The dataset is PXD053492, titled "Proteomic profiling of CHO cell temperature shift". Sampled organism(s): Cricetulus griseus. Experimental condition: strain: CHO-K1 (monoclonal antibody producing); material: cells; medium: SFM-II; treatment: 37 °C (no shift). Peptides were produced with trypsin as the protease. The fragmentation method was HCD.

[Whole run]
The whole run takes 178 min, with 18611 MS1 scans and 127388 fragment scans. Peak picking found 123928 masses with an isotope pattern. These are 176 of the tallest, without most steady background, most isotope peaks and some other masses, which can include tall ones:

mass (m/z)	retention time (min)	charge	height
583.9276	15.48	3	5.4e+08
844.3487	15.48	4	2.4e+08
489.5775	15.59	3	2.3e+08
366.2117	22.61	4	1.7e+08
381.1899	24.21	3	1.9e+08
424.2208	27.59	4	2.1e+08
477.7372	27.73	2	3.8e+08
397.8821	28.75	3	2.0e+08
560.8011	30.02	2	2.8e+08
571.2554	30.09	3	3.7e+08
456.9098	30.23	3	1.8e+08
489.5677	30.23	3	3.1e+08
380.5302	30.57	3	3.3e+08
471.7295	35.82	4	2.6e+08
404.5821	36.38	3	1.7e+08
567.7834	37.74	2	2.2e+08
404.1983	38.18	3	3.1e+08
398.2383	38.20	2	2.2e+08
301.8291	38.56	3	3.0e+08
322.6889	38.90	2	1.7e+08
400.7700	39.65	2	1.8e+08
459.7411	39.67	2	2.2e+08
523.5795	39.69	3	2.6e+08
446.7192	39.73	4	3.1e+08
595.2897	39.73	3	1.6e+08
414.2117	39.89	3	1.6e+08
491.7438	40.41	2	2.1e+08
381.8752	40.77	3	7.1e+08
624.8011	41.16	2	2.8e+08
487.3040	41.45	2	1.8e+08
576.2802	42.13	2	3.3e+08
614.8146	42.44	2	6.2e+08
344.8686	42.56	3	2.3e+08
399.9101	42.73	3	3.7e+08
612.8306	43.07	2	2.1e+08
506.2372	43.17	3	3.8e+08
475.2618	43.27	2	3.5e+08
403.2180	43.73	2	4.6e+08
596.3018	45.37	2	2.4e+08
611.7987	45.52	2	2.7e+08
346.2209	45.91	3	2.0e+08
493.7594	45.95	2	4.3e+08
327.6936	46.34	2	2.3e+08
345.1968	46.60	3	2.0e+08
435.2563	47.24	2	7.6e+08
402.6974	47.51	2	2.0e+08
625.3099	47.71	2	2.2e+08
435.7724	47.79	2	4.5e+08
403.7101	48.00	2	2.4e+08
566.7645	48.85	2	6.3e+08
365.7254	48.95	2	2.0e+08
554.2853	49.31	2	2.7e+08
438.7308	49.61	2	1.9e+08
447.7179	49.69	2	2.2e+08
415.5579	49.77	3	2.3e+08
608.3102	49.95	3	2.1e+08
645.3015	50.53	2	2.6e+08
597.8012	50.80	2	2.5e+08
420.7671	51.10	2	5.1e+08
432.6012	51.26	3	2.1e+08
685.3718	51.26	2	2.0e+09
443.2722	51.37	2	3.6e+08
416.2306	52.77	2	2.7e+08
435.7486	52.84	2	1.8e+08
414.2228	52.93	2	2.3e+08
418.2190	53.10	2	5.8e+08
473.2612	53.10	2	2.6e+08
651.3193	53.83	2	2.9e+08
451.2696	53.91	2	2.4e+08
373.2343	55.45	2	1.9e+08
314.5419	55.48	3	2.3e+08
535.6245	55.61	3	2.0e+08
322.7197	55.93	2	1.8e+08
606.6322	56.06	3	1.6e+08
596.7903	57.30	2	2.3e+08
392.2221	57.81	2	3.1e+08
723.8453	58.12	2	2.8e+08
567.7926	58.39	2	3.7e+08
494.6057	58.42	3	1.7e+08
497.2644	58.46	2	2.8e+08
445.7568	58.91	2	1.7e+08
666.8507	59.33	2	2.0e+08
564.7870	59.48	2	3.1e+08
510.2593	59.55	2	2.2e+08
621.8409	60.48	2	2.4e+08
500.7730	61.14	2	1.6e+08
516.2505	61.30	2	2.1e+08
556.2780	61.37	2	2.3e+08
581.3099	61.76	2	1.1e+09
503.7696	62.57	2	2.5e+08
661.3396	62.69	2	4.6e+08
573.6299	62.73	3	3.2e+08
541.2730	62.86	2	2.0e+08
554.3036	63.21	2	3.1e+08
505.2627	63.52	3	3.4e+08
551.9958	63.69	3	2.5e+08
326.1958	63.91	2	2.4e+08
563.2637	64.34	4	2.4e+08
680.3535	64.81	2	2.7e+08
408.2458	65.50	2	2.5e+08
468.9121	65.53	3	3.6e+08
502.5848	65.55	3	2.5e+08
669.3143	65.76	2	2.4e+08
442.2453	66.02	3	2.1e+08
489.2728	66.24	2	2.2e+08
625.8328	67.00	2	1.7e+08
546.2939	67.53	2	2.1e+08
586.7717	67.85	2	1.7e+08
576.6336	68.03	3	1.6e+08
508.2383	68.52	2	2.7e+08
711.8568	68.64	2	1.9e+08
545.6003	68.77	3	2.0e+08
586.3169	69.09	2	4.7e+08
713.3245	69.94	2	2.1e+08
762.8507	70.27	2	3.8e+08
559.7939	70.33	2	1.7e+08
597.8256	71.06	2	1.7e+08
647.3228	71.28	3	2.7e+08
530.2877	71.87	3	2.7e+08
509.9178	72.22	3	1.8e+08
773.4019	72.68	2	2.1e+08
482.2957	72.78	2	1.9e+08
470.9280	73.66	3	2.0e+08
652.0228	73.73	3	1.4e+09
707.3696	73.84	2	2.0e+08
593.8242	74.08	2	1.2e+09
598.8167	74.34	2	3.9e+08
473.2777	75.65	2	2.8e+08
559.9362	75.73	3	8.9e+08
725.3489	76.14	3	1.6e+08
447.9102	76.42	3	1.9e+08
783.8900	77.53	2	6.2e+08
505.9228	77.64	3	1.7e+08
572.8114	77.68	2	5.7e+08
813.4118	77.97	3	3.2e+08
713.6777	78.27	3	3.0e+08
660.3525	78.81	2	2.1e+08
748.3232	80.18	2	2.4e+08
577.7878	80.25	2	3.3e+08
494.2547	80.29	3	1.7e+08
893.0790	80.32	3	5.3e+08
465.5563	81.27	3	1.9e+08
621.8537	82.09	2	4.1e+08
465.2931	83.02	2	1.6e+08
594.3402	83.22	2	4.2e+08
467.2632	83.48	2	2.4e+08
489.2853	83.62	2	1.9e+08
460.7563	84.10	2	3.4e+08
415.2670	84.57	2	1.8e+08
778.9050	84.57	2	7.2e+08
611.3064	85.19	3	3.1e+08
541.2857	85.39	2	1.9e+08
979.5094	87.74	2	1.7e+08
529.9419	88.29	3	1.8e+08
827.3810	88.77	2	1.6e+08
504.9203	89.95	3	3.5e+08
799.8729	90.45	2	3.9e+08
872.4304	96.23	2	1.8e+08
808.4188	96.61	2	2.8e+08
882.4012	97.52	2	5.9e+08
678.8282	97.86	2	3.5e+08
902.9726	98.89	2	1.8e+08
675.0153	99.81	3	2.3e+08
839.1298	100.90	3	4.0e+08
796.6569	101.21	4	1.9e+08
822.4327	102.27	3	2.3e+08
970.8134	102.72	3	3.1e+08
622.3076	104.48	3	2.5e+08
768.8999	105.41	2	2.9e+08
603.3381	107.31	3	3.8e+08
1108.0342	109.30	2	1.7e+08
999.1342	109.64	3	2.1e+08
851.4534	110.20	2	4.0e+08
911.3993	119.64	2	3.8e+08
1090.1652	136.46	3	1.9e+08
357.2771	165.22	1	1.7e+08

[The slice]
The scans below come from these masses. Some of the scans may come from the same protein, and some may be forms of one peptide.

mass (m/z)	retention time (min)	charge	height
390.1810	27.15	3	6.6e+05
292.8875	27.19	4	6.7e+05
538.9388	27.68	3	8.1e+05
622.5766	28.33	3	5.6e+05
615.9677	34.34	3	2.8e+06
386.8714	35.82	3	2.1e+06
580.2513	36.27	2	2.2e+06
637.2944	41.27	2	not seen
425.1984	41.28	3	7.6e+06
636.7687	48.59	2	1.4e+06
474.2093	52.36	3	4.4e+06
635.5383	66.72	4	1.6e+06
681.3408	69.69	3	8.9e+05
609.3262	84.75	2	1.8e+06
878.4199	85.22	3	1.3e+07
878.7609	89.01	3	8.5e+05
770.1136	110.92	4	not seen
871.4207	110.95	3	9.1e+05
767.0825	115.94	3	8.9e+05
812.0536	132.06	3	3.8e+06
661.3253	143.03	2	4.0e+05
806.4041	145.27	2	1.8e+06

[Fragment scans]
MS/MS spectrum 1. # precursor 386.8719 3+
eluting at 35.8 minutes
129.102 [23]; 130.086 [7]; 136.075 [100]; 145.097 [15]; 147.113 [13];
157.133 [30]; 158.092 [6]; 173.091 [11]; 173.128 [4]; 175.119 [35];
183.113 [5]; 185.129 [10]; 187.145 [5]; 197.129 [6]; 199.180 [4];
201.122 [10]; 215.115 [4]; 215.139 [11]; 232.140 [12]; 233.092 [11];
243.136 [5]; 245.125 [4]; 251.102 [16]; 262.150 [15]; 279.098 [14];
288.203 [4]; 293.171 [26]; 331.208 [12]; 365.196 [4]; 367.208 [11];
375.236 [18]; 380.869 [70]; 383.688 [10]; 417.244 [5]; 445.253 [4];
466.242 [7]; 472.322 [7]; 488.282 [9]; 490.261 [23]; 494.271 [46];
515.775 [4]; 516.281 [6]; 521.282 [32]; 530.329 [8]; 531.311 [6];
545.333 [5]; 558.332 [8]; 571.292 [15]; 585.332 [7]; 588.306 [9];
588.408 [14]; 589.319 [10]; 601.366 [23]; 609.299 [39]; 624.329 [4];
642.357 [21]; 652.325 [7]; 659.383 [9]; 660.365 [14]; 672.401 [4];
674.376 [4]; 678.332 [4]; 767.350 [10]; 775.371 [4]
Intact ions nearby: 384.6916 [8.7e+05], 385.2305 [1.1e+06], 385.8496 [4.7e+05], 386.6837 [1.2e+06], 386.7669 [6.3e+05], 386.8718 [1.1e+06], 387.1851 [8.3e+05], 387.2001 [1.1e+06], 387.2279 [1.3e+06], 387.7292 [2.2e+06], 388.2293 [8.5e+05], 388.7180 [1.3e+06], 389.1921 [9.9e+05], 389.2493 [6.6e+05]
Ranking:
1. QVRPGMDLSR: 99%
Protein: Oxysterol-binding protein (Osbpl8, A0A9J7F576)
Marked peaks: 158.092 = y1-NH3, 175.119 = y1, 232.140 = b4-H2O++, 245.125 = y2-NH3, 262.150 = y2, 367.208 = b3-NH3, 375.236 = y3, 380.869 = p-H2O+++, 383.688 = b7-H2O++, 466.242 = y8++, 490.261 = y4, 515.775 = y9++, 521.282 = b5-NH3, 652.325 = b6-NH3, 767.350 = b7-NH3, 775.371 = y7
Probable second peptide in the scan: MGPAIER/2 at m/z 387.20, with 417.244 = y3, 488.282 = y4, 585.332 = y5, 642.357 = y6

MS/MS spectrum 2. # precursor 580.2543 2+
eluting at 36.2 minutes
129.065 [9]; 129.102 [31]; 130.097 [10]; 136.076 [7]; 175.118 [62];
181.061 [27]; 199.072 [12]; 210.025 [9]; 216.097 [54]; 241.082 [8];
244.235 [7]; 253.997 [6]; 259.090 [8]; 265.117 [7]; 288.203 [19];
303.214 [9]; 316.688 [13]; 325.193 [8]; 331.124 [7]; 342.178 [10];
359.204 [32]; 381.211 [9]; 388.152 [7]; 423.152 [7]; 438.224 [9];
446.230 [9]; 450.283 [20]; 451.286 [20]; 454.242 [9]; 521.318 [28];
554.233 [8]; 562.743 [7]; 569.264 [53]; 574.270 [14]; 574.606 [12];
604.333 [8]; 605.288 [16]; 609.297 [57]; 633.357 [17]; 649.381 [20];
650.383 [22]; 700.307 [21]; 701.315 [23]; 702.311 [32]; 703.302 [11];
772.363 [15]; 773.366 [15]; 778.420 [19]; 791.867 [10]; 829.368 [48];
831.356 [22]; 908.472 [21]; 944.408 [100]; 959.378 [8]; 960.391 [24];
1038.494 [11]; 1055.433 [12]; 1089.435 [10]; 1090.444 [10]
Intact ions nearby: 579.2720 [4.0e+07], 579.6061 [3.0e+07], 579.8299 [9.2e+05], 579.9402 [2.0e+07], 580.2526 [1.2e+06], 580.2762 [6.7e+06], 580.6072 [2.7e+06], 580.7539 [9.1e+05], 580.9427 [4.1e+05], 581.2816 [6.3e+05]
Ranking:
1. SQDGYSYPSR: 99%
Protein: a variant or close relative of Low-density lipoprotein receptor (LDLR, P35950)
Marked peaks: 136.076 = imm. Y, 175.118 = y1, 199.072 = b2-NH3, 216.097 = b2, 331.124 = b3, 342.178 = y3-NH3, 359.204 = y3, 423.152 = internal DGYS, 609.297 = y5, 772.363 = y6, 944.408 = y8, 1055.433 = y9-NH3
Probable second peptide in the scan: RPAEDMEEEQAFKR/3 at m/z 579.27, with 303.214 = y2, 450.283 = y3, 454.242 = b4, 521.318 = y4, 569.264 = b5, 649.381 = y5, 700.307 = b6, 778.420 = y6

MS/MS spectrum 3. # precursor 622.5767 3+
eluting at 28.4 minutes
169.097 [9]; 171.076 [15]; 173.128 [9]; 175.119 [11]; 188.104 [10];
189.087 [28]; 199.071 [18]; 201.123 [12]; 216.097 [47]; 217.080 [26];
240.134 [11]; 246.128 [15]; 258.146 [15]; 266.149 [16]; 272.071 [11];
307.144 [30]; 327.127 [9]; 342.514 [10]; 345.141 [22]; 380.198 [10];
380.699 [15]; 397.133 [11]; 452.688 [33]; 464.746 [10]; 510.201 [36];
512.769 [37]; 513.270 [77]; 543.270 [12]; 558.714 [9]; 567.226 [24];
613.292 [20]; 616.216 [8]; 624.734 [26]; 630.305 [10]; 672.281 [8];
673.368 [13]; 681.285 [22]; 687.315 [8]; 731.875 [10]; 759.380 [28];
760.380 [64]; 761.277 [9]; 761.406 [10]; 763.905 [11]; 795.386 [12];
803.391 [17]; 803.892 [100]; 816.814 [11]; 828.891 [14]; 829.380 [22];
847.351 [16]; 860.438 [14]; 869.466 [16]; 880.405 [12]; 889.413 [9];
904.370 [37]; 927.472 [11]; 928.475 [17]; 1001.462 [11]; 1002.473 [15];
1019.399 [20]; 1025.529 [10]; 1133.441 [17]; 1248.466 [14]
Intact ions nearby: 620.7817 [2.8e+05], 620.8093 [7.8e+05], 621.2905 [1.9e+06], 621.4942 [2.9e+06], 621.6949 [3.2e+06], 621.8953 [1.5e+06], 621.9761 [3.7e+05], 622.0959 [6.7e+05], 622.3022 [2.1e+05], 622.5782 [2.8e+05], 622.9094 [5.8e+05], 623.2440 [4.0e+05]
Ranking:
1. TNEC[Carbamidomethyl]LDNN[Deamidated]GGC[Carbamidomethyl]SHVC[Carbamidomethyl]K: 99%
Protein: Low-density lipoprotein receptor (LDLR, P35950)
Marked peaks: 188.104 = a2, 199.071 = b2-NH3, 216.097 = b2, 307.144 = y2, 327.127 = b3-H2O, 345.141 = b3, 452.688 = y8++, 510.201 = y9++, 543.270 = y4, 558.714 = y10-NH3++, 567.226 = y10++, 616.216 = y11-NH3++, 624.734 = y11++, 630.305 = y5, 672.281 = y12-H2O++, 681.285 = y12++, 816.814 = y14-H2O++, 847.351 = y7, 904.370 = y8, 1019.399 = y9, 1133.441 = y10, 1248.466 = y11

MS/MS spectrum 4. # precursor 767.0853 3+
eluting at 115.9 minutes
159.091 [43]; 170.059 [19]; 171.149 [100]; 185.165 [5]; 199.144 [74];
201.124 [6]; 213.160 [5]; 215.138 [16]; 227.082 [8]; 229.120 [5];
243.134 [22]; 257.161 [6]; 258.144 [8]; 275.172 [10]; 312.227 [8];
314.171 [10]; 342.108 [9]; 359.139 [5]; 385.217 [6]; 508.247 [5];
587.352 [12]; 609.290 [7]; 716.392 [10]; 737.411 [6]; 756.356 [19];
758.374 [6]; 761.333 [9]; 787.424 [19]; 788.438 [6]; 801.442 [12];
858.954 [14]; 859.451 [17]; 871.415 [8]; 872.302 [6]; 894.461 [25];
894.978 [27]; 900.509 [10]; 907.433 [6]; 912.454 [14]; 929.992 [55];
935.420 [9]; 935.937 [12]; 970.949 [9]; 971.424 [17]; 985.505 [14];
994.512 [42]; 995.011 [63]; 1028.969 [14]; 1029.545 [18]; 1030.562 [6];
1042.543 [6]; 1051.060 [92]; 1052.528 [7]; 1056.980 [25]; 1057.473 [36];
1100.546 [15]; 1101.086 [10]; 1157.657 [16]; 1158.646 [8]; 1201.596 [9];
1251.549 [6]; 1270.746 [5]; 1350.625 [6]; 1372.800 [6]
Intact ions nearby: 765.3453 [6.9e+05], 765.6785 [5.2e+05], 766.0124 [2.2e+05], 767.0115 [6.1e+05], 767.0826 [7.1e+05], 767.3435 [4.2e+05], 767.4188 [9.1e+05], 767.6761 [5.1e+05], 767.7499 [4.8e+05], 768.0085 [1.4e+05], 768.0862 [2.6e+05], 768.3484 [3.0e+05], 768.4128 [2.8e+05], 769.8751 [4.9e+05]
Ranking:
1. VVLEAADETTLKELAEALQQK: 99%
Protein: peptidyl-tRNA hydrolase (Ptrhd1, G3GXN8)
Marked peaks: 171.149 = a2, 185.165 = internal VL-CO, 199.144 = b2, 213.160 = internal VL, 215.138 = internal TL, 243.134 = internal LE, 257.161 = y2-H2O, 258.144 = y2-NH3, 275.172 = y2, 312.227 = b3, 314.171 = internal LEA, 385.217 = y7-H2O++, 587.352 = y5, 716.392 = y6, 787.424 = y7, 801.442 = y14++, 858.954 = y15++, 859.451 = y15++ 13C, 894.461 = y16++, 900.509 = y8, 929.992 = y17++, 985.505 = y18-H2O++, 994.512 = y18++, 995.011 = y18++ 13C, 1029.545 = y9, 1042.543 = y19-NH3++, 1051.060 = y19++, 1157.657 = y10, 1270.746 = y11

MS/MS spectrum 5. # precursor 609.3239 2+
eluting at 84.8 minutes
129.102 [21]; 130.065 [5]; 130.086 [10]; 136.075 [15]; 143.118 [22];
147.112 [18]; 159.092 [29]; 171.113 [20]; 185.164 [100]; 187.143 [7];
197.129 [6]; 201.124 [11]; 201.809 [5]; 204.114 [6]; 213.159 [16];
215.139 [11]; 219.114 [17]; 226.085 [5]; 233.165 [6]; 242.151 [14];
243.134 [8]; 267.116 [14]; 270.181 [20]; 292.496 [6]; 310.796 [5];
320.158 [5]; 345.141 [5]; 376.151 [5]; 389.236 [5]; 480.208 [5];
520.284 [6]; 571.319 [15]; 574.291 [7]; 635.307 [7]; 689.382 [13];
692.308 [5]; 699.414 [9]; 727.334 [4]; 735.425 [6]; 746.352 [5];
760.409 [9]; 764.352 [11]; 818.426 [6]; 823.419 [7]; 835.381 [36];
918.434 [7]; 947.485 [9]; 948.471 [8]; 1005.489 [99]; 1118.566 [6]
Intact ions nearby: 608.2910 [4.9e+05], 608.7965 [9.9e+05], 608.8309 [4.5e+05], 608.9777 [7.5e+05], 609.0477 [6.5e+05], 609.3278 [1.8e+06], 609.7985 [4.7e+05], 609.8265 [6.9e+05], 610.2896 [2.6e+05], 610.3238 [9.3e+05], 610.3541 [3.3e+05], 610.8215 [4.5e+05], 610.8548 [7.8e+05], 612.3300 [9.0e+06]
Ranking:
1. VIGLAEDMLEK: 99%
Protein: Methylthioribose-1-phosphate isomerase (Mri1, G3HCZ4)
Marked peaks: 129.102 = y1-H2O, 130.086 = y1-NH3, 143.118 = internal IG-CO, 147.112 = y1, 171.113 = internal IG, 185.164 = a2, 213.159 = b2, 215.139 = internal LE-CO, 242.151 = internal GLA, 243.134 = internal LE, 270.181 = b3, 389.236 = y3, 520.284 = y4, 635.307 = y5, 764.352 = y6, 835.381 = y7, 948.471 = y8, 1005.489 = y9, 1118.566 = y10

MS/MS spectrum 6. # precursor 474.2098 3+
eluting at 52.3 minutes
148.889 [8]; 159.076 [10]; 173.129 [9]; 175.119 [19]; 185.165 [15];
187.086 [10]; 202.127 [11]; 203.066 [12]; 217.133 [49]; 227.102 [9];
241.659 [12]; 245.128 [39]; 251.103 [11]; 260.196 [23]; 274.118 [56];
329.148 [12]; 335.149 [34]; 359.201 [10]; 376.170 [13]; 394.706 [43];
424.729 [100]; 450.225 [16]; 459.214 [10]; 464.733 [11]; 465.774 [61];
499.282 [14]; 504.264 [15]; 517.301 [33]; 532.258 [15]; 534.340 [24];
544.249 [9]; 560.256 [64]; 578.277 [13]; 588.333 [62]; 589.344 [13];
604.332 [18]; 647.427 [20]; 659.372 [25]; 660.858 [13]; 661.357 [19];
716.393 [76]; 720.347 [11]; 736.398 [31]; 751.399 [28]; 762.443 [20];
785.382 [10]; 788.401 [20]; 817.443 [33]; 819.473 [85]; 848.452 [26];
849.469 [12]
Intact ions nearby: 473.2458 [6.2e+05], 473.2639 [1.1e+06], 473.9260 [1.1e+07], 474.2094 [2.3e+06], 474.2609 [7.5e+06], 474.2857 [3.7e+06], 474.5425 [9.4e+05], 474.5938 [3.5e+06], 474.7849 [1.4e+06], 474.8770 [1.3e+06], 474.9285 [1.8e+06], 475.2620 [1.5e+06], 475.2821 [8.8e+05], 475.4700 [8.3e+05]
Ranking:
1. DWSDEPIKDC[Carbamidomethyl]R: 98%
Protein: Low-density lipoprotein receptor (LDLR, P35950)
Marked peaks: 175.119 = y1, 274.118 = a2, 335.149 = y2, 394.706 = y6++, 450.225 = y7-H2O++, 560.256 = y9++, 578.277 = y4, 788.401 = y6
Probable second peptide in the scan: VKPFMTGAAEQIK/3 at m/z 473.93, with 260.196 = y2, 517.301 = y4, 588.333 = y5, 659.372 = y6, 716.393 = y7, 817.443 = y8

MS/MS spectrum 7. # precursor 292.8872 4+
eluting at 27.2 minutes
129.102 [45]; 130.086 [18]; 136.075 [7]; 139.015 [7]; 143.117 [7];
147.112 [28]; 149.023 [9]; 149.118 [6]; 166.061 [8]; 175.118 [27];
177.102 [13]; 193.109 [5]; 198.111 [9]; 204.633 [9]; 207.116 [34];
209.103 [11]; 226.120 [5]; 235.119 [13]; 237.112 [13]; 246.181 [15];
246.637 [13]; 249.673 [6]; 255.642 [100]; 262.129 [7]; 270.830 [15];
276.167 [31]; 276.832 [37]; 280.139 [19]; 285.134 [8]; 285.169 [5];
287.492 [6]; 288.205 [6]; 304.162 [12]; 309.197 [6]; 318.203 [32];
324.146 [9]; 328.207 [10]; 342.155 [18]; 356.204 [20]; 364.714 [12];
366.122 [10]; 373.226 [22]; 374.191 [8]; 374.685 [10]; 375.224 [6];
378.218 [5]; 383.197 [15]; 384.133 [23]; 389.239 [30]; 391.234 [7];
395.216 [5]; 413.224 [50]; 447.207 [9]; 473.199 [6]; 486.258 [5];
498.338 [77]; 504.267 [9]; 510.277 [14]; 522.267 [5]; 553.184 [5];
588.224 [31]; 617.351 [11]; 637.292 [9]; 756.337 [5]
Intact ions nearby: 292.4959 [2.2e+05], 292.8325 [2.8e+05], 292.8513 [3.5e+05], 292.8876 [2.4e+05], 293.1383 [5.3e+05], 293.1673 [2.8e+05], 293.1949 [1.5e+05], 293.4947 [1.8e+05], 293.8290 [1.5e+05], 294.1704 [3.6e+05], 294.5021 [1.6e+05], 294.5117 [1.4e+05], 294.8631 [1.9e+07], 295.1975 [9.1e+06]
Ranking:
1. AGFHMDPHTR: 99%
Protein: Low-density lipoprotein receptor (LDLR, P35950)
Marked peaks: 175.118 = y1, 198.111 = y3-H2O++, 207.116 = y3++, 209.103 = y5+++, 246.637 = y4-H2O++, 255.642 = y4++, 276.167 = y2, 342.155 = internal GFH, 384.133 = internal HMD, 395.216 = y3-H2O, 413.224 = y3, 447.207 = y7++, 473.199 = internal GFHM, 510.277 = y4, 756.337 = y6

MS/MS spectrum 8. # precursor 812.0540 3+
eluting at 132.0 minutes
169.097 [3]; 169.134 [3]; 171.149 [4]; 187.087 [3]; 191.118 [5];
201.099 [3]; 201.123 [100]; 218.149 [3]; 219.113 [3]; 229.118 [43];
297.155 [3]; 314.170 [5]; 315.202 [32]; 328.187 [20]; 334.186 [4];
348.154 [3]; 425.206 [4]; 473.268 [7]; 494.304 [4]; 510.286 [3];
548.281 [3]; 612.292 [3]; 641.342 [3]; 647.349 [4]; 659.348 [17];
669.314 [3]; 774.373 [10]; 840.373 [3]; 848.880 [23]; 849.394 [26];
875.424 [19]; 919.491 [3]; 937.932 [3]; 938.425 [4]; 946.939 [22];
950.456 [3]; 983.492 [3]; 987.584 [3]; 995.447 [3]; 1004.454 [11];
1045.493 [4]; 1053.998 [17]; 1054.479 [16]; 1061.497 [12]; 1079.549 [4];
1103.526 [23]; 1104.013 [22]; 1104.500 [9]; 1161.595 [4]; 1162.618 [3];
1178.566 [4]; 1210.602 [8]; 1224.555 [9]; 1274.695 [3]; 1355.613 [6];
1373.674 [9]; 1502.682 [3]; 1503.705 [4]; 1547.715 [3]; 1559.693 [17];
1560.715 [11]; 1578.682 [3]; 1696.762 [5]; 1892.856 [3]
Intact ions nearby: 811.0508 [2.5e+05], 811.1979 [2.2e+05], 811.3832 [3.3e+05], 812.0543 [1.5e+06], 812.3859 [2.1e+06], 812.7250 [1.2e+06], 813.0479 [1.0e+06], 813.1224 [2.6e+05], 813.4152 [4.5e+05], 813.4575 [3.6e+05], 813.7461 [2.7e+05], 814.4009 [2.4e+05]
Ranking:
1. DIVVDPVHGFMYWTDWGTPAK: 99%
Protein: Low-density lipoprotein receptor (LDLR, P35950)
Marked peaks: 169.097 = internal PA, 201.123 = a2, 218.149 = y2, 229.118 = b2, 314.170 = internal VVD, 315.202 = y3, 328.187 = b3, 334.186 = internal PVH, 473.268 = y5, 641.342 = y6-H2O, 659.348 = y6, 669.314 = y11-H2O++, 774.373 = y7, 840.373 = y14-NH3++, 848.880 = y14++, 875.424 = y8, 937.932 = y16-H2O++, 938.425 = y16-NH3++, 946.939 = y16++, 995.447 = y17-H2O++, 1004.454 = y17++, 1045.493 = y18-NH3++, 1053.998 = y18++, 1061.497 = y9, 1079.549 = b10, 1103.526 = y19++, 1210.602 = b11, 1224.555 = y10, 1355.613 = y11, 1373.674 = b12, 1502.682 = y12, 1559.693 = y13, 1696.762 = y14, 1892.856 = y16

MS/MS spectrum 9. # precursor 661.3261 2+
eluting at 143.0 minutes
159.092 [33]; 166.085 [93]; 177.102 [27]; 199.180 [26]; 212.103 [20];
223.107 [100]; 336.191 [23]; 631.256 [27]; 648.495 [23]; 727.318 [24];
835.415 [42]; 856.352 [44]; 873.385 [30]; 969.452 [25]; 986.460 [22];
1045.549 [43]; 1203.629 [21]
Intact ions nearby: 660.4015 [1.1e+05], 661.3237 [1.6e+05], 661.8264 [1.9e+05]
Ranking:
1. NAAENMLEILGF: 90%
Protein: Double-stranded RNA-binding protein Staufen homolog 1 (Stau1, A0A8C2M1P2)
Marked peaks: 166.085 = y1, 223.107 = y2, 336.191 = y3, 631.256 = b6, 856.352 = b8-NH3, 873.385 = b8, 986.460 = b9

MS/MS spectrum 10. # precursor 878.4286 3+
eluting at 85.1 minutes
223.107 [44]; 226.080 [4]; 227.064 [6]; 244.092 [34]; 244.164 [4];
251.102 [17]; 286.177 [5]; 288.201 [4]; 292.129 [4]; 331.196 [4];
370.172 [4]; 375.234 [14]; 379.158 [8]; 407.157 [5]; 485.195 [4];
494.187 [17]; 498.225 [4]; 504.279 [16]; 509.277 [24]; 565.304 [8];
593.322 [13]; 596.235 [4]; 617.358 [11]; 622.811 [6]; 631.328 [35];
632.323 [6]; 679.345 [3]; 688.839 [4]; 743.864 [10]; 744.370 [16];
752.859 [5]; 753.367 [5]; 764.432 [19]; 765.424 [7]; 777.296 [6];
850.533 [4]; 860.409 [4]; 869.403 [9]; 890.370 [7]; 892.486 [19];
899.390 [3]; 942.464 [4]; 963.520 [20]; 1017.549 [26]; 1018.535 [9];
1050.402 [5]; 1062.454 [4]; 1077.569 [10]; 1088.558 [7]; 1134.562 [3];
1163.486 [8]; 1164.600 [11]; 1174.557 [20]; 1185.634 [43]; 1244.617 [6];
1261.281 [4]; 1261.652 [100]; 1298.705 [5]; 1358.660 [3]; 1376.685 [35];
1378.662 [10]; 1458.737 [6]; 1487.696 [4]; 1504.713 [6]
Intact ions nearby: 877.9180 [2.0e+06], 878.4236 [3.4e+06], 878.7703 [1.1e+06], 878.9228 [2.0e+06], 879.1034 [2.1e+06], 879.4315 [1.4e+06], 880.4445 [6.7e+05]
Ranking:
1. TALPNGGC[Carbamidomethyl]QYLC[Carbamidomethyl]LPAPQINPHSPK: 90%
Protein: Low-density lipoprotein receptor (LDLR, P35950)
Marked peaks: 244.164 = y2, 286.177 = b3, 331.196 = y3, 509.277 = y9++, 565.304 = y5, 593.322 = y11++, 679.345 = y6, 899.390 = b9, 1017.549 = y9, 1062.454 = b10, 1088.558 = y10, 1174.557 = y21++, 1185.634 = y11, 1298.705 = y12, 1458.737 = y13
Probable second peptide in the scan: SYQDPSNAQFLESIR/2 at m/z 877.92, with 251.102 = b2, 288.201 = y2, 375.234 = y3, 379.158 = b3, 494.187 = b4, 617.358 = y5, 892.486 = y7, 963.520 = y8

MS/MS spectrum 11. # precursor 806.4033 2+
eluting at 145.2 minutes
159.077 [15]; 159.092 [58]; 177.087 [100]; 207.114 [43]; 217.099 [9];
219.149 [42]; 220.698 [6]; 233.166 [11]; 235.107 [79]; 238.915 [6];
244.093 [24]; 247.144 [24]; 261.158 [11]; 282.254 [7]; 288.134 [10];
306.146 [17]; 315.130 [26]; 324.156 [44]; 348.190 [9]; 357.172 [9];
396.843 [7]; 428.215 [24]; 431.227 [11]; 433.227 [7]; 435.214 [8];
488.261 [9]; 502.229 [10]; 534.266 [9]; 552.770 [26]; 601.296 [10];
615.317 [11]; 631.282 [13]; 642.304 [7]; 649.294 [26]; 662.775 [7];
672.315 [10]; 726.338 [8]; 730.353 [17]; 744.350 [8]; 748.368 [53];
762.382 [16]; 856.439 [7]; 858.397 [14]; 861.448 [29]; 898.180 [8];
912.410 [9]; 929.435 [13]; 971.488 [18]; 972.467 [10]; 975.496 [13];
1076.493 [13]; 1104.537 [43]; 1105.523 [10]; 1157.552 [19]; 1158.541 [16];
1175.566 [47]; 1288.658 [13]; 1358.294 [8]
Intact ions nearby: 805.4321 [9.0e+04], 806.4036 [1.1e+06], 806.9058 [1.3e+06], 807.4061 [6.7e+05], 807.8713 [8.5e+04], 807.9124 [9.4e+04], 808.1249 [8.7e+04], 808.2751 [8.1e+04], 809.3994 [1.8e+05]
Ranking:
1. VFWTDVINEAIFSA: 99%
Protein: Low-density lipoprotein receptor (LDLR, P35950)
Marked peaks: 159.077 = y2-H2O, 159.092 = imm. W, 177.087 = y2, 207.114 = internal FS-CO, 217.099 = internal FS-H2O, 219.149 = a2, 233.166 = internal IF-CO, 235.107 = internal FS, 244.093 = internal NE, 247.144 = b2, 261.158 = internal IF, 288.134 = internal WT, 306.146 = y3-H2O, 315.130 = internal NEA, 324.156 = y3, 348.190 = internal IFS, 428.215 = internal INEA, 433.227 = b3, 502.229 = internal WTDV, 534.266 = b4, 631.282 = b5-H2O, 649.294 = b5, 730.353 = b6-H2O, 748.368 = b6, 861.448 = b7, 975.496 = b8, 1104.537 = b9, 1157.552 = b10-H2O, 1158.541 = b10-NH3, 1175.566 = b10, 1288.658 = b11

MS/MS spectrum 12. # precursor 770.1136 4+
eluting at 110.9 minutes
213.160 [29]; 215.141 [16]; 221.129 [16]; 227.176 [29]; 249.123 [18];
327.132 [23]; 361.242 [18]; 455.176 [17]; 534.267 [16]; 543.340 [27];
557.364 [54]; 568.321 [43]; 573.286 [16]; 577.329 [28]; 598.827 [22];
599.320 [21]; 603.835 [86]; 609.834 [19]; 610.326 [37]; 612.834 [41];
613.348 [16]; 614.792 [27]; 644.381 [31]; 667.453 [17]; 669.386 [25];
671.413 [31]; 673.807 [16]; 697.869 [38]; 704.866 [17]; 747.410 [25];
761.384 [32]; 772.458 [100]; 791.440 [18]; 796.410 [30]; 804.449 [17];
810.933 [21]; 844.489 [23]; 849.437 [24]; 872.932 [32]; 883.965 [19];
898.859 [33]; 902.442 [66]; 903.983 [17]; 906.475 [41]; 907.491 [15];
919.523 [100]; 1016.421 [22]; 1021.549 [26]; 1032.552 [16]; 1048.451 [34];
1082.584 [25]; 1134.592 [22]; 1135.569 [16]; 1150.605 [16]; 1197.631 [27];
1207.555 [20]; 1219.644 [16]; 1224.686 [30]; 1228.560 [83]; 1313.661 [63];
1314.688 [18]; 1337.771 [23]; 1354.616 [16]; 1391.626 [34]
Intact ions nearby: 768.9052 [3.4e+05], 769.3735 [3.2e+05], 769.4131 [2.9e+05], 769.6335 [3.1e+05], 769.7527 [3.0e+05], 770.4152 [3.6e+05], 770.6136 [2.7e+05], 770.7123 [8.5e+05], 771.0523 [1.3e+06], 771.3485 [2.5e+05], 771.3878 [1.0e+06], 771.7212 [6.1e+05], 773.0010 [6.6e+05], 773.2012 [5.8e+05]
Ranking:
1. GGGYESEDAYQNAELVFLDIHNIHVMR: 60%
Protein: Phosphatidylinositol-3,5-bisphosphate 3-phosphatase MTMR2 (Mtmr2, A0A9J7JR20), if the peptide is right
Marked peaks: 697.869 = y11++, 747.410 = y12++, 903.983 = y15++, 906.475 = y7, 1134.592 = y9

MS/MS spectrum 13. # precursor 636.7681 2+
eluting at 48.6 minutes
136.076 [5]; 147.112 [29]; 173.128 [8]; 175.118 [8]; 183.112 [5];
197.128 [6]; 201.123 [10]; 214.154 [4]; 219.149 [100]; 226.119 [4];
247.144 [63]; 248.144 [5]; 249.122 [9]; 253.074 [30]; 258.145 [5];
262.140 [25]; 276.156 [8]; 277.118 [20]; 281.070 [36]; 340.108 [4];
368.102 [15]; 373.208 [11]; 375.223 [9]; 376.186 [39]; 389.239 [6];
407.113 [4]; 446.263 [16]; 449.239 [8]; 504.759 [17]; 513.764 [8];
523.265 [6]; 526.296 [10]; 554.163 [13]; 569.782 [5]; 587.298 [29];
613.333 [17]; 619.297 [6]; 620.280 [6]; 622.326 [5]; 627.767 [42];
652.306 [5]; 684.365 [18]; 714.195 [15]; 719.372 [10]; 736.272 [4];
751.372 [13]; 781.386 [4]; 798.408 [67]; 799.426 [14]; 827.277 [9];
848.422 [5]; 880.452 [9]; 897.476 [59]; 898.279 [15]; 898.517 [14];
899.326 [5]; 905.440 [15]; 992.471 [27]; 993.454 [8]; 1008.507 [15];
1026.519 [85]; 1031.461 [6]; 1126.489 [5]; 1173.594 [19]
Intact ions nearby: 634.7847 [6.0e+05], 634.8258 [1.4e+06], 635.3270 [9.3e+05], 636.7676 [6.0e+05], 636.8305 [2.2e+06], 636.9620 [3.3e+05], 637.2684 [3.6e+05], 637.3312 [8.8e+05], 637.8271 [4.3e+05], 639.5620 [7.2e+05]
Ranking:
1. C[Pyro-carbamidomethyl]HSGEC[Carbamidomethyl]IALDK: 75%
Protein: Low-density lipoprotein receptor (LDLR, P35950), if the peptide is right
Marked peaks: 147.112 = y1, 253.074 = a2, 262.140 = y2, 281.070 = b2, 340.108 = a3, 368.102 = b3, 375.223 = y3, 407.113 = b4-H2O, 446.263 = y4, 554.163 = b5, 627.767 = p-H2O++, 714.195 = b6, 719.372 = y6, 827.277 = b7, 848.422 = y7, 905.440 = y8, 992.471 = y9

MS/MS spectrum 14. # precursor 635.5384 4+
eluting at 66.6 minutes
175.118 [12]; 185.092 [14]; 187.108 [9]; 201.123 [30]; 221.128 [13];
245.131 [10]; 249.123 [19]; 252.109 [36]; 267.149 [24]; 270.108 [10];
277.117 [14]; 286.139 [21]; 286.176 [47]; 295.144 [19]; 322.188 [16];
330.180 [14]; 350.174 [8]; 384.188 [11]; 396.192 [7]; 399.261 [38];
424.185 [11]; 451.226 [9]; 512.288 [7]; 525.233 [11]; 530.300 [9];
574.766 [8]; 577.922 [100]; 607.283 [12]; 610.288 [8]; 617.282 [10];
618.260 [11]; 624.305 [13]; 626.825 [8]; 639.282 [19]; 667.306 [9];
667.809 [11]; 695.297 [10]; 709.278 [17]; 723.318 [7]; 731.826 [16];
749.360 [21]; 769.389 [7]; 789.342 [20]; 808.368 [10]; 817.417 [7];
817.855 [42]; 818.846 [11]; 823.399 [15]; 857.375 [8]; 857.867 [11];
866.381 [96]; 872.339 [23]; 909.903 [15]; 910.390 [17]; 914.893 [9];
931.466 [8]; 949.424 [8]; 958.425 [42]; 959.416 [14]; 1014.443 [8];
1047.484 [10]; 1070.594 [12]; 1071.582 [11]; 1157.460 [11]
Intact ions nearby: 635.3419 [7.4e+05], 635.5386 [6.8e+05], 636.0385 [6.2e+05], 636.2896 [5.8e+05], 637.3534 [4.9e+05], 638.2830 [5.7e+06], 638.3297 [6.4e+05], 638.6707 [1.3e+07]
Ranking:
1. VTFFEPSPGDENATSHKEDEFR: 99%
Protein: Double-stranded RNA-binding protein Staufen homolog 1 (Stau1, A0A8C2M1P2)
Marked peaks: 175.118 = y1, 185.092 = internal PS, 201.123 = b2, 221.128 = internal TF-CO, 249.123 = internal TF, 267.149 = internal FF-CO, 270.108 = internal PGD, 277.117 = internal FE, 295.144 = internal FF, 322.188 = y2, 330.180 = b3-H2O, 396.192 = internal TFF, 424.185 = internal FFE, 451.226 = y3, 525.233 = internal TFFE, 574.766 = y9++, 577.922 = y15+++, 610.288 = y10++, 624.305 = b5, 639.282 = y17+++, 667.306 = y11++, 667.809 = y11++ 13C, 695.297 = y5, 723.318 = y12-NH3++, 731.826 = y12++, 789.342 = y13++, 817.855 = y14++, 823.399 = y6, 857.375 = y15-H2O++, 857.867 = y15-NH3++, 866.381 = y15++, 909.903 = y16++, 949.424 = y17-H2O++, 958.425 = y17++, 1014.443 = y18-NH3++, 1047.484 = y8

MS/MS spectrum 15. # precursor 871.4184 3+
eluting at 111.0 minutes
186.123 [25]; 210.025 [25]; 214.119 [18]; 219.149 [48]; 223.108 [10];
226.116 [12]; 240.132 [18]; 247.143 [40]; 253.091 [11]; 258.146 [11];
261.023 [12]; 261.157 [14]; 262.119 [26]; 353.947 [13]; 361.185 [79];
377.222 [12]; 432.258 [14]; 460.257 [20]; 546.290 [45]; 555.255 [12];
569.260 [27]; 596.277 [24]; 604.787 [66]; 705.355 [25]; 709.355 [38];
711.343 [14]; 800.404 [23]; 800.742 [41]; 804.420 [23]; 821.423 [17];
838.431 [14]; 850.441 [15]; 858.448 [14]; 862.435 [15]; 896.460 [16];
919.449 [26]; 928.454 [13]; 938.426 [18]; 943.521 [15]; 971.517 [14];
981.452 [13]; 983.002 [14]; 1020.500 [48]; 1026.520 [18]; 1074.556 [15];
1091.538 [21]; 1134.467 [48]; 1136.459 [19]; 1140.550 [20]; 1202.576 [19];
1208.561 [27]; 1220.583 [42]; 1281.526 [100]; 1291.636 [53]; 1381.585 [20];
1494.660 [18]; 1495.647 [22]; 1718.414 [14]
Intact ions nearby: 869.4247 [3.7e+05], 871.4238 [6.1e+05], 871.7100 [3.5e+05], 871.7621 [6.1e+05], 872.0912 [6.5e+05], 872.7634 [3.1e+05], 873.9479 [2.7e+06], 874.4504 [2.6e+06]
Ranking:
1. GVDSNSHQLAQALAEATDVEAQMVK: 90%
Protein: Speckle targeted PIP5K1A-regulated poly(A) polymerase (Tut1, G3I070)
Marked peaks: 377.222 = y3, 569.260 = b11++, 596.277 = b12-NH3++, 604.787 = b12++, 705.355 = y6, 804.420 = y7, 919.449 = y8, 938.426 = b9, 1020.500 = y9, 1091.538 = y10, 1202.576 = y11-H2O, 1208.561 = b12, 1220.583 = y11, 1291.636 = y12

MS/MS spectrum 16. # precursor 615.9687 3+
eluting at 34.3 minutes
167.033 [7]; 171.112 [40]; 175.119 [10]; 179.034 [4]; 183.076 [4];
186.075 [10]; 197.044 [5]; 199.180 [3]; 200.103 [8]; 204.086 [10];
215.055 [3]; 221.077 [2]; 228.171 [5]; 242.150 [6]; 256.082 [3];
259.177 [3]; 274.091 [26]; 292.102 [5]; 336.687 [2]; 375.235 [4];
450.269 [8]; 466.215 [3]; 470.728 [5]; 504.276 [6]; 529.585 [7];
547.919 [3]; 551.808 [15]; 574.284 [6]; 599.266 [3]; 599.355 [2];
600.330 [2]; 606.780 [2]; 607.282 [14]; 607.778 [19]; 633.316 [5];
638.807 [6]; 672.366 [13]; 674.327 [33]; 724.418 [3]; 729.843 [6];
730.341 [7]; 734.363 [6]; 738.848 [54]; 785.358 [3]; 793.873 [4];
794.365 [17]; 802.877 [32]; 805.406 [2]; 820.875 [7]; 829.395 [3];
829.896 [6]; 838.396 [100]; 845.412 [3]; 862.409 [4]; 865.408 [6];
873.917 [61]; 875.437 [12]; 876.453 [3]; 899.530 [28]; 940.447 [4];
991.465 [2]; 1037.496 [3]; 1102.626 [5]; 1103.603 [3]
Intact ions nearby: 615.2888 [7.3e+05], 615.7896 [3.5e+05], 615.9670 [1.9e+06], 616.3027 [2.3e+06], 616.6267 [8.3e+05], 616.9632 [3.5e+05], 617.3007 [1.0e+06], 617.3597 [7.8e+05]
Ranking:
1. VAAQEAEREGATEETVR: 99%
Protein: Methylthioribose-1-phosphate isomerase (Mri1, G3HCZ4)
Marked peaks: 171.112 = b2, 175.119 = y1, 200.103 = internal AQ, 242.150 = b3, 375.235 = y3, 504.276 = y4, 574.284 = y10++, 633.316 = y5, 638.807 = y11++, 674.327 = y12++, 729.843 = y13-H2O++, 730.341 = y13-NH3++, 734.363 = y6, 738.848 = y13++, 793.873 = y14-H2O++, 794.365 = y14-NH3++, 802.877 = y14++, 805.406 = y7, 829.395 = y15-H2O++, 829.896 = y15-H2O++ 13C, 838.396 = y15++, 865.408 = y16-NH3++, 873.917 = y16++, 991.465 = y9

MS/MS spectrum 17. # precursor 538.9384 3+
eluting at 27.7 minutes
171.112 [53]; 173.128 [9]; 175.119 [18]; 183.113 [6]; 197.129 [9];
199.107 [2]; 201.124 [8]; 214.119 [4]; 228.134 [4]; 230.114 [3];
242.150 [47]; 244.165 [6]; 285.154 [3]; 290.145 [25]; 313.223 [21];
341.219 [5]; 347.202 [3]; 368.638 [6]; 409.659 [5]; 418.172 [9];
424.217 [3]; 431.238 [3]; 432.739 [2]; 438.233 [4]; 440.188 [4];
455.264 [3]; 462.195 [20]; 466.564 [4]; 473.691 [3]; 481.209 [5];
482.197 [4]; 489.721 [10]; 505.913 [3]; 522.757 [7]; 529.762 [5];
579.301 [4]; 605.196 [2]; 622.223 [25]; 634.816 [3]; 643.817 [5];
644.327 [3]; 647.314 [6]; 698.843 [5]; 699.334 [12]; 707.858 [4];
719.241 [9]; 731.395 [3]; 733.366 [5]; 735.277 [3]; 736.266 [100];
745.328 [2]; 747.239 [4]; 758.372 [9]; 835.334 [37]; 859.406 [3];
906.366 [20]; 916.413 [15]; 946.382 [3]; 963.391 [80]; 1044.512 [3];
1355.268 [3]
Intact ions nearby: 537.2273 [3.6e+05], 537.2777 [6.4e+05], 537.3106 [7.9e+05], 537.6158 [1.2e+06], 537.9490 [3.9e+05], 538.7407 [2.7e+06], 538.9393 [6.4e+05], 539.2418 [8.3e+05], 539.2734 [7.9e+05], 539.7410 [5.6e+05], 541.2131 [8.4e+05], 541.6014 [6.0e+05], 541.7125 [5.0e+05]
Ranking:
1. VTQELKGPDSEQQR: 99%
Protein: Speckle targeted PIP5K1A-regulated poly(A) polymerase (Tut1, G3I070)
Marked peaks: 173.128 = a2, 175.119 = y1, 183.113 = b2-H2O, 201.124 = b2, 431.238 = y3, 522.757 = y9++, 579.301 = y10++, 634.816 = y11-H2O++, 643.817 = y11++, 647.314 = y5, 698.843 = y12-H2O++, 699.334 = y12-NH3++, 707.858 = y12++, 758.372 = y13++, 859.406 = y7, 916.413 = y8, 1044.512 = y9
Probable second peptide in the scan: IGAVNC[Carbamidomethyl]GDDR/2 at m/z 538.74, with 171.112 = b2, 242.150 = b3, 290.145 = y2, 341.219 = b4, 455.264 = b5, 462.195 = y4, 622.223 = y5, 736.266 = y6, 835.334 = y7, 963.391 = y9

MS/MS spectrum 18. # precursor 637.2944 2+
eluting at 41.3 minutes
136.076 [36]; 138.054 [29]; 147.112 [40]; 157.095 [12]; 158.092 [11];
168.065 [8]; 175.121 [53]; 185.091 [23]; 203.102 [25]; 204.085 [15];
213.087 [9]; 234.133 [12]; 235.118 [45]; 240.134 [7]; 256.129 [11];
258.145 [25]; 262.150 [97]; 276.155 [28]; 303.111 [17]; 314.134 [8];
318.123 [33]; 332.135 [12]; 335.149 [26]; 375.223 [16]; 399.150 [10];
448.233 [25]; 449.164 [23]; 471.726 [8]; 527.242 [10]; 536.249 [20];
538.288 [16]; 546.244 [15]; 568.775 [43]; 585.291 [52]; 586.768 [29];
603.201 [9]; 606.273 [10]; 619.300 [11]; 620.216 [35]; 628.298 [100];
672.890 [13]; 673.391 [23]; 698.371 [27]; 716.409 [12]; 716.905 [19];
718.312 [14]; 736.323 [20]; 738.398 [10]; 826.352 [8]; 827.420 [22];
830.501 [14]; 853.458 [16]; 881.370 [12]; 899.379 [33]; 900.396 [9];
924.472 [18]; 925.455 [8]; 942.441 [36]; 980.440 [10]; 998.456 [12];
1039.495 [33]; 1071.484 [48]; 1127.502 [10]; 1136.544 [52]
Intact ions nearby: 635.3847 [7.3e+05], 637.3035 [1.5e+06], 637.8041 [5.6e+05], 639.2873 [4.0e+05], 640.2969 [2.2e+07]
Ranking:
1. TTEDELHIC[Carbamidomethyl]R: 99%
Protein: Low-density lipoprotein receptor (LDLR, P35950)
Marked peaks: 158.092 = y1-NH3, 175.121 = y1, 185.091 = b2-H2O, 203.102 = b2, 314.134 = b3-H2O, 318.123 = y2-NH3, 335.149 = y2, 448.233 = y3, 471.726 = y7++, 527.242 = y8-H2O++, 536.249 = y8++, 585.291 = y4, 586.768 = y9++, 628.298 = p-H2O++, 698.371 = y5, 826.352 = b7, 827.420 = y6, 942.441 = y7, 1071.484 = y8

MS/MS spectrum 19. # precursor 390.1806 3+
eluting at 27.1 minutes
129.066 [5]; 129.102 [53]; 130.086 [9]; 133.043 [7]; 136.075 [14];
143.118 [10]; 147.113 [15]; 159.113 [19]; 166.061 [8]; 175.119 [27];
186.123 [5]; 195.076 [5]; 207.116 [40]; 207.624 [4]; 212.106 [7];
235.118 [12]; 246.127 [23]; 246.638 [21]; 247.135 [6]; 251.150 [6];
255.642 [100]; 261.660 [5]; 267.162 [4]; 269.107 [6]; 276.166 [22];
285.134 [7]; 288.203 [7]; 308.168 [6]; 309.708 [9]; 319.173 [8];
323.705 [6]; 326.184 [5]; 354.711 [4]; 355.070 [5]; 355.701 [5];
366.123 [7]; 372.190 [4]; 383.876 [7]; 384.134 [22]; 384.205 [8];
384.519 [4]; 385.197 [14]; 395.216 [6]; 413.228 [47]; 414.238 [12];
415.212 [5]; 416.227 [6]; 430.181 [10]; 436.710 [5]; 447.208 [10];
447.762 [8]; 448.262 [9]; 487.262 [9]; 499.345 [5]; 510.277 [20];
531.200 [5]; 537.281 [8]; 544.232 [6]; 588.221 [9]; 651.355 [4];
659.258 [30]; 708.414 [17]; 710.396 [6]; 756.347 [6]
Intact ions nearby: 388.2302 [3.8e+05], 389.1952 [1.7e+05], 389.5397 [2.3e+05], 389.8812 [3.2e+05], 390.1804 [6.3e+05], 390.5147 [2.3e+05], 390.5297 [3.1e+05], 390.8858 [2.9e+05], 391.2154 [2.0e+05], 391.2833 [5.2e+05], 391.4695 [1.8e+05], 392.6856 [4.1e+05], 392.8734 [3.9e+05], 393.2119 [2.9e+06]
The same neutral mass as scan 7, at another charge and at about the same time. The peaks in common include scan 7's y1, y2, y3, y3++, y4, y4++, y6 and y7++.
Ranking:
1. AGFHMDPHTR: 99%
Protein: Low-density lipoprotein receptor (LDLR, P35950)
Marked peaks: 129.066 = b2, 175.119 = y1, 207.116 = y3++, 235.118 = internal PH, 246.638 = y4-H2O++, 255.642 = y4++, 269.107 = internal HM, 276.166 = y2, 285.134 = internal FH, 384.134 = internal HMD, 395.216 = y3-H2O, 413.228 = y3, 447.208 = y7++, 510.277 = y4, 531.200 = internal FHMD, 544.232 = b5, 659.258 = b6, 756.347 = y6

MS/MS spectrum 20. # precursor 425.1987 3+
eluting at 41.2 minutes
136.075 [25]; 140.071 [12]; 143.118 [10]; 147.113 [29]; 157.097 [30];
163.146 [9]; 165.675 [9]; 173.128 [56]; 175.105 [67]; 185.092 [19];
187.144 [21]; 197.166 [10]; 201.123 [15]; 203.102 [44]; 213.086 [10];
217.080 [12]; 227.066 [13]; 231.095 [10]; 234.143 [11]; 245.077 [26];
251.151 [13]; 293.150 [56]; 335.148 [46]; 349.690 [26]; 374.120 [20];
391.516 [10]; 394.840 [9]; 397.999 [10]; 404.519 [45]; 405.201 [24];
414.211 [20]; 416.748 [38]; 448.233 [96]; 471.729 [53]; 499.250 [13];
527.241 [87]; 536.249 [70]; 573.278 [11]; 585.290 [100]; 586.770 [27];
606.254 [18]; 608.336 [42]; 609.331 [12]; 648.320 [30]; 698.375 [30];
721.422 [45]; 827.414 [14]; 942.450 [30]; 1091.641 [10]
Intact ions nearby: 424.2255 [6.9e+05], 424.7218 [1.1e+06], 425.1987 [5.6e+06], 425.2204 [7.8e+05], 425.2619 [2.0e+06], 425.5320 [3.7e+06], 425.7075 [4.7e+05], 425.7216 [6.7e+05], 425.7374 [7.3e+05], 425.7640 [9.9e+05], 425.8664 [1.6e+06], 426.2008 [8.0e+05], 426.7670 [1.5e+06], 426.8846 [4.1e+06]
Same neutral mass as scan 18, in a different charge state and at about the same time. Recurring here: scan 18's y3, y4, y5, y6, y7, y7++, y8++ and y9++.
Ranking:
1. TTEDELHIC[Carbamidomethyl]R: 99%
Protein: Low-density lipoprotein receptor (LDLR, P35950)
Marked peaks: 175.105 = a2, 185.092 = b2-H2O, 203.102 = b2, 213.086 = internal TE-H2O, 217.080 = internal ED-CO, 227.066 = internal ED-H2O, 231.095 = internal TE, 245.077 = internal ED, 251.151 = internal LH, 293.150 = y4++, 335.148 = y2, 349.690 = y5++, 374.120 = internal EDE, 391.516 = y9+++, 414.211 = y6++, 448.233 = y3, 471.729 = y7++, 527.241 = y8-H2O++, 536.249 = y8++, 585.290 = y4, 586.770 = y9++, 698.375 = y5, 827.414 = y6, 942.450 = y7

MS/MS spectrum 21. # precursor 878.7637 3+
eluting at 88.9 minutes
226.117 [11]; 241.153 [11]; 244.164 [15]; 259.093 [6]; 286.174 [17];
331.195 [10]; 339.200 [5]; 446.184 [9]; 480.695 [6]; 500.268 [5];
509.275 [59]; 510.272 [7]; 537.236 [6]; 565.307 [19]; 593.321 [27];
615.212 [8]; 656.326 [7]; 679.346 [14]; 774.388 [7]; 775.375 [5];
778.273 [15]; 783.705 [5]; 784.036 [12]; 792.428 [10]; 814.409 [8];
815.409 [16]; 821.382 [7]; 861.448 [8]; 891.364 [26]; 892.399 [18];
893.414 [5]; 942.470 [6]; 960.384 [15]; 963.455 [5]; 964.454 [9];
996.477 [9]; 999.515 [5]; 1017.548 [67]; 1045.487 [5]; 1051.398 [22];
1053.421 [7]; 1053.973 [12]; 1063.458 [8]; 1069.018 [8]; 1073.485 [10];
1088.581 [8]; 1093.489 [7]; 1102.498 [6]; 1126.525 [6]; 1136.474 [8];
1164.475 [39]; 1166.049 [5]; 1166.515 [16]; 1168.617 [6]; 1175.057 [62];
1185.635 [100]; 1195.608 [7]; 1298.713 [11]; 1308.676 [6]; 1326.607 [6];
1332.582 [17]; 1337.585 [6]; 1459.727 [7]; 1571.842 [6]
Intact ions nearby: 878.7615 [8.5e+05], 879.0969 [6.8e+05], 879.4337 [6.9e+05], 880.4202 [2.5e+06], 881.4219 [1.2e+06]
Against scan 10, the neutral mass is about 1.01 Da heavier. Shared peaks include that scan's y5, y6, y9, y9++, y10, y11, y11++ and y12. Moved by the same mass, divided by the ion's charge: that scan's b10 to 1063.458, y21++ to 1175.057.
Ranking:
1. TALPN[Deamidated]GGC[Carbamidomethyl]QYLC[Carbamidomethyl]LPAPQINPHSPK: 98%
Protein: Low-density lipoprotein receptor (LDLR, P35950)
Marked peaks: 226.117 = y4-NH3++, 244.164 = y2, 286.174 = b3, 331.195 = y3, 339.200 = internal PQI, 500.268 = y9-H2O++, 509.275 = y9++, 565.307 = y5, 593.321 = y11++, 679.346 = y6, 783.705 = y21+++, 784.036 = y21+++ 13C, 792.428 = y7, 1017.548 = y9, 1063.458 = b10, 1069.018 = y19++, 1088.581 = y10, 1126.525 = y20++, 1166.049 = y21-H2O++, 1168.617 = y11-NH3, 1175.057 = y21++, 1185.635 = y11, 1298.713 = y12, 1571.842 = y14

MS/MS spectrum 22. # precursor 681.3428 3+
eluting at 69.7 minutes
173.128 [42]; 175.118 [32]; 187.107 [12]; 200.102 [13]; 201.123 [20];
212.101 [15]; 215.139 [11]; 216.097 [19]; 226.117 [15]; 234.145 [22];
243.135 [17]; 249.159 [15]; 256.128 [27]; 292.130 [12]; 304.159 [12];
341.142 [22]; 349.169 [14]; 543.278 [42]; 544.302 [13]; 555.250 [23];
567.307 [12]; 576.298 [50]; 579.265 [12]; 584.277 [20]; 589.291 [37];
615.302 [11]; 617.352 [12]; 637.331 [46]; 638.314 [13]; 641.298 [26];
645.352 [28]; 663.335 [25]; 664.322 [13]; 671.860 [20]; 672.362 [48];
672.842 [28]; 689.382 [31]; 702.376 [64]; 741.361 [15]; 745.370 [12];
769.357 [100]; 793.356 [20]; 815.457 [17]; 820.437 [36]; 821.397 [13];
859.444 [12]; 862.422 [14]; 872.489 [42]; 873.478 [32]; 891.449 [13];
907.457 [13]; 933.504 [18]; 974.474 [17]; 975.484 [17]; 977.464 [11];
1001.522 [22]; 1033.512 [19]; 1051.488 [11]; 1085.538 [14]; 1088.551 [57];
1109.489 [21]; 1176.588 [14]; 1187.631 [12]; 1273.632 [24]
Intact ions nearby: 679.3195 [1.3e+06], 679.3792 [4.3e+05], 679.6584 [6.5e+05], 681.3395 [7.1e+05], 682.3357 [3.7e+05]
Ranking: not identified

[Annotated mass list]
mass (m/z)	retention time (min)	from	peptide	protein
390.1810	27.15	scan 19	AGFHMDPHTR	LDLR
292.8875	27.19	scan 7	AGFHMDPHTR	LDLR
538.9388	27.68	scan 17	VTQELKGPDSEQQR	Tut1
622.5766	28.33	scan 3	TNEC[Carbamidomethyl]LDNN[Deamidated]GGC[Carbamidomethyl]SHVC[Carbamidomethyl]K	LDLR
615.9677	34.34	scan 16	VAAQEAEREGATEETVR	Mri1
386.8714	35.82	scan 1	QVRPGMDLSR	Osbpl8
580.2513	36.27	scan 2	SQDGYSYPSR	a variant or close relative of LDLR
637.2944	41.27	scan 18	TTEDELHIC[Carbamidomethyl]R	LDLR
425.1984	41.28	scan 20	TTEDELHIC[Carbamidomethyl]R	LDLR
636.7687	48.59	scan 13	C[Pyro-carbamidomethyl]HSGEC[Carbamidomethyl]IALDK (uncertain)	LDLR, if the peptide is right
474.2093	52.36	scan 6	DWSDEPIKDC[Carbamidomethyl]R	LDLR
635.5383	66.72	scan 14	VTFFEPSPGDENATSHKEDEFR	Stau1
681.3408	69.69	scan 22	unassigned	-
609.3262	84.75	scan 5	VIGLAEDMLEK	Mri1
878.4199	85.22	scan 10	TALPNGGC[Carbamidomethyl]QYLC[Carbamidomethyl]LPAPQINPHSPK	LDLR
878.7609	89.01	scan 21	TALPN[Deamidated]GGC[Carbamidomethyl]QYLC[Carbamidomethyl]LPAPQINPHSPK	LDLR
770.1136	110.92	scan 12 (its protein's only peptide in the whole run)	GGGYESEDAYQNAELVFLDIHNIHVMR (uncertain)	Mtmr2, if the peptide is right (rests on one peptide)
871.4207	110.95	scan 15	GVDSNSHQLAQALAEATDVEAQMVK	Tut1
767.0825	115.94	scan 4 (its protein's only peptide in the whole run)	VVLEAADETTLKELAEALQQK	Ptrhd1 (rests on one peptide)
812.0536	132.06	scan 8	DIVVDPVHGFMYWTDWGTPAK	LDLR
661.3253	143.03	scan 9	NAAENMLEILGF	Stau1
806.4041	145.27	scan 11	VFWTDVINEAIFSA	LDLR

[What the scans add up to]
- Scans 2, 3, 6, 7, 8, 10, 11, 18, 19, 20 and 21: 8 peptides of Low-density lipoprotein receptor (LDLR, P35950) or of its close relatives. Scan 13 may belong here too.
- Scans 5 and 16: 2 peptides of Methylthioribose-1-phosphate isomerase (Mri1, G3HCZ4). These scans cover residues 106-122 and 125-135 of its 369 residues.
- Scans 9 and 14: 2 peptides of Double-stranded RNA-binding protein Staufen homolog 1 (Stau1, A0A8C2M1P2). These scans cover residues 261-272 and 301-322 of its 495 residues.
- Scans 15 and 17: 2 peptides of Speckle targeted PIP5K1A-regulated poly(A) polymerase (Tut1, G3I070). These scans cover residues 141-165 and 796-809 of its 861 residues.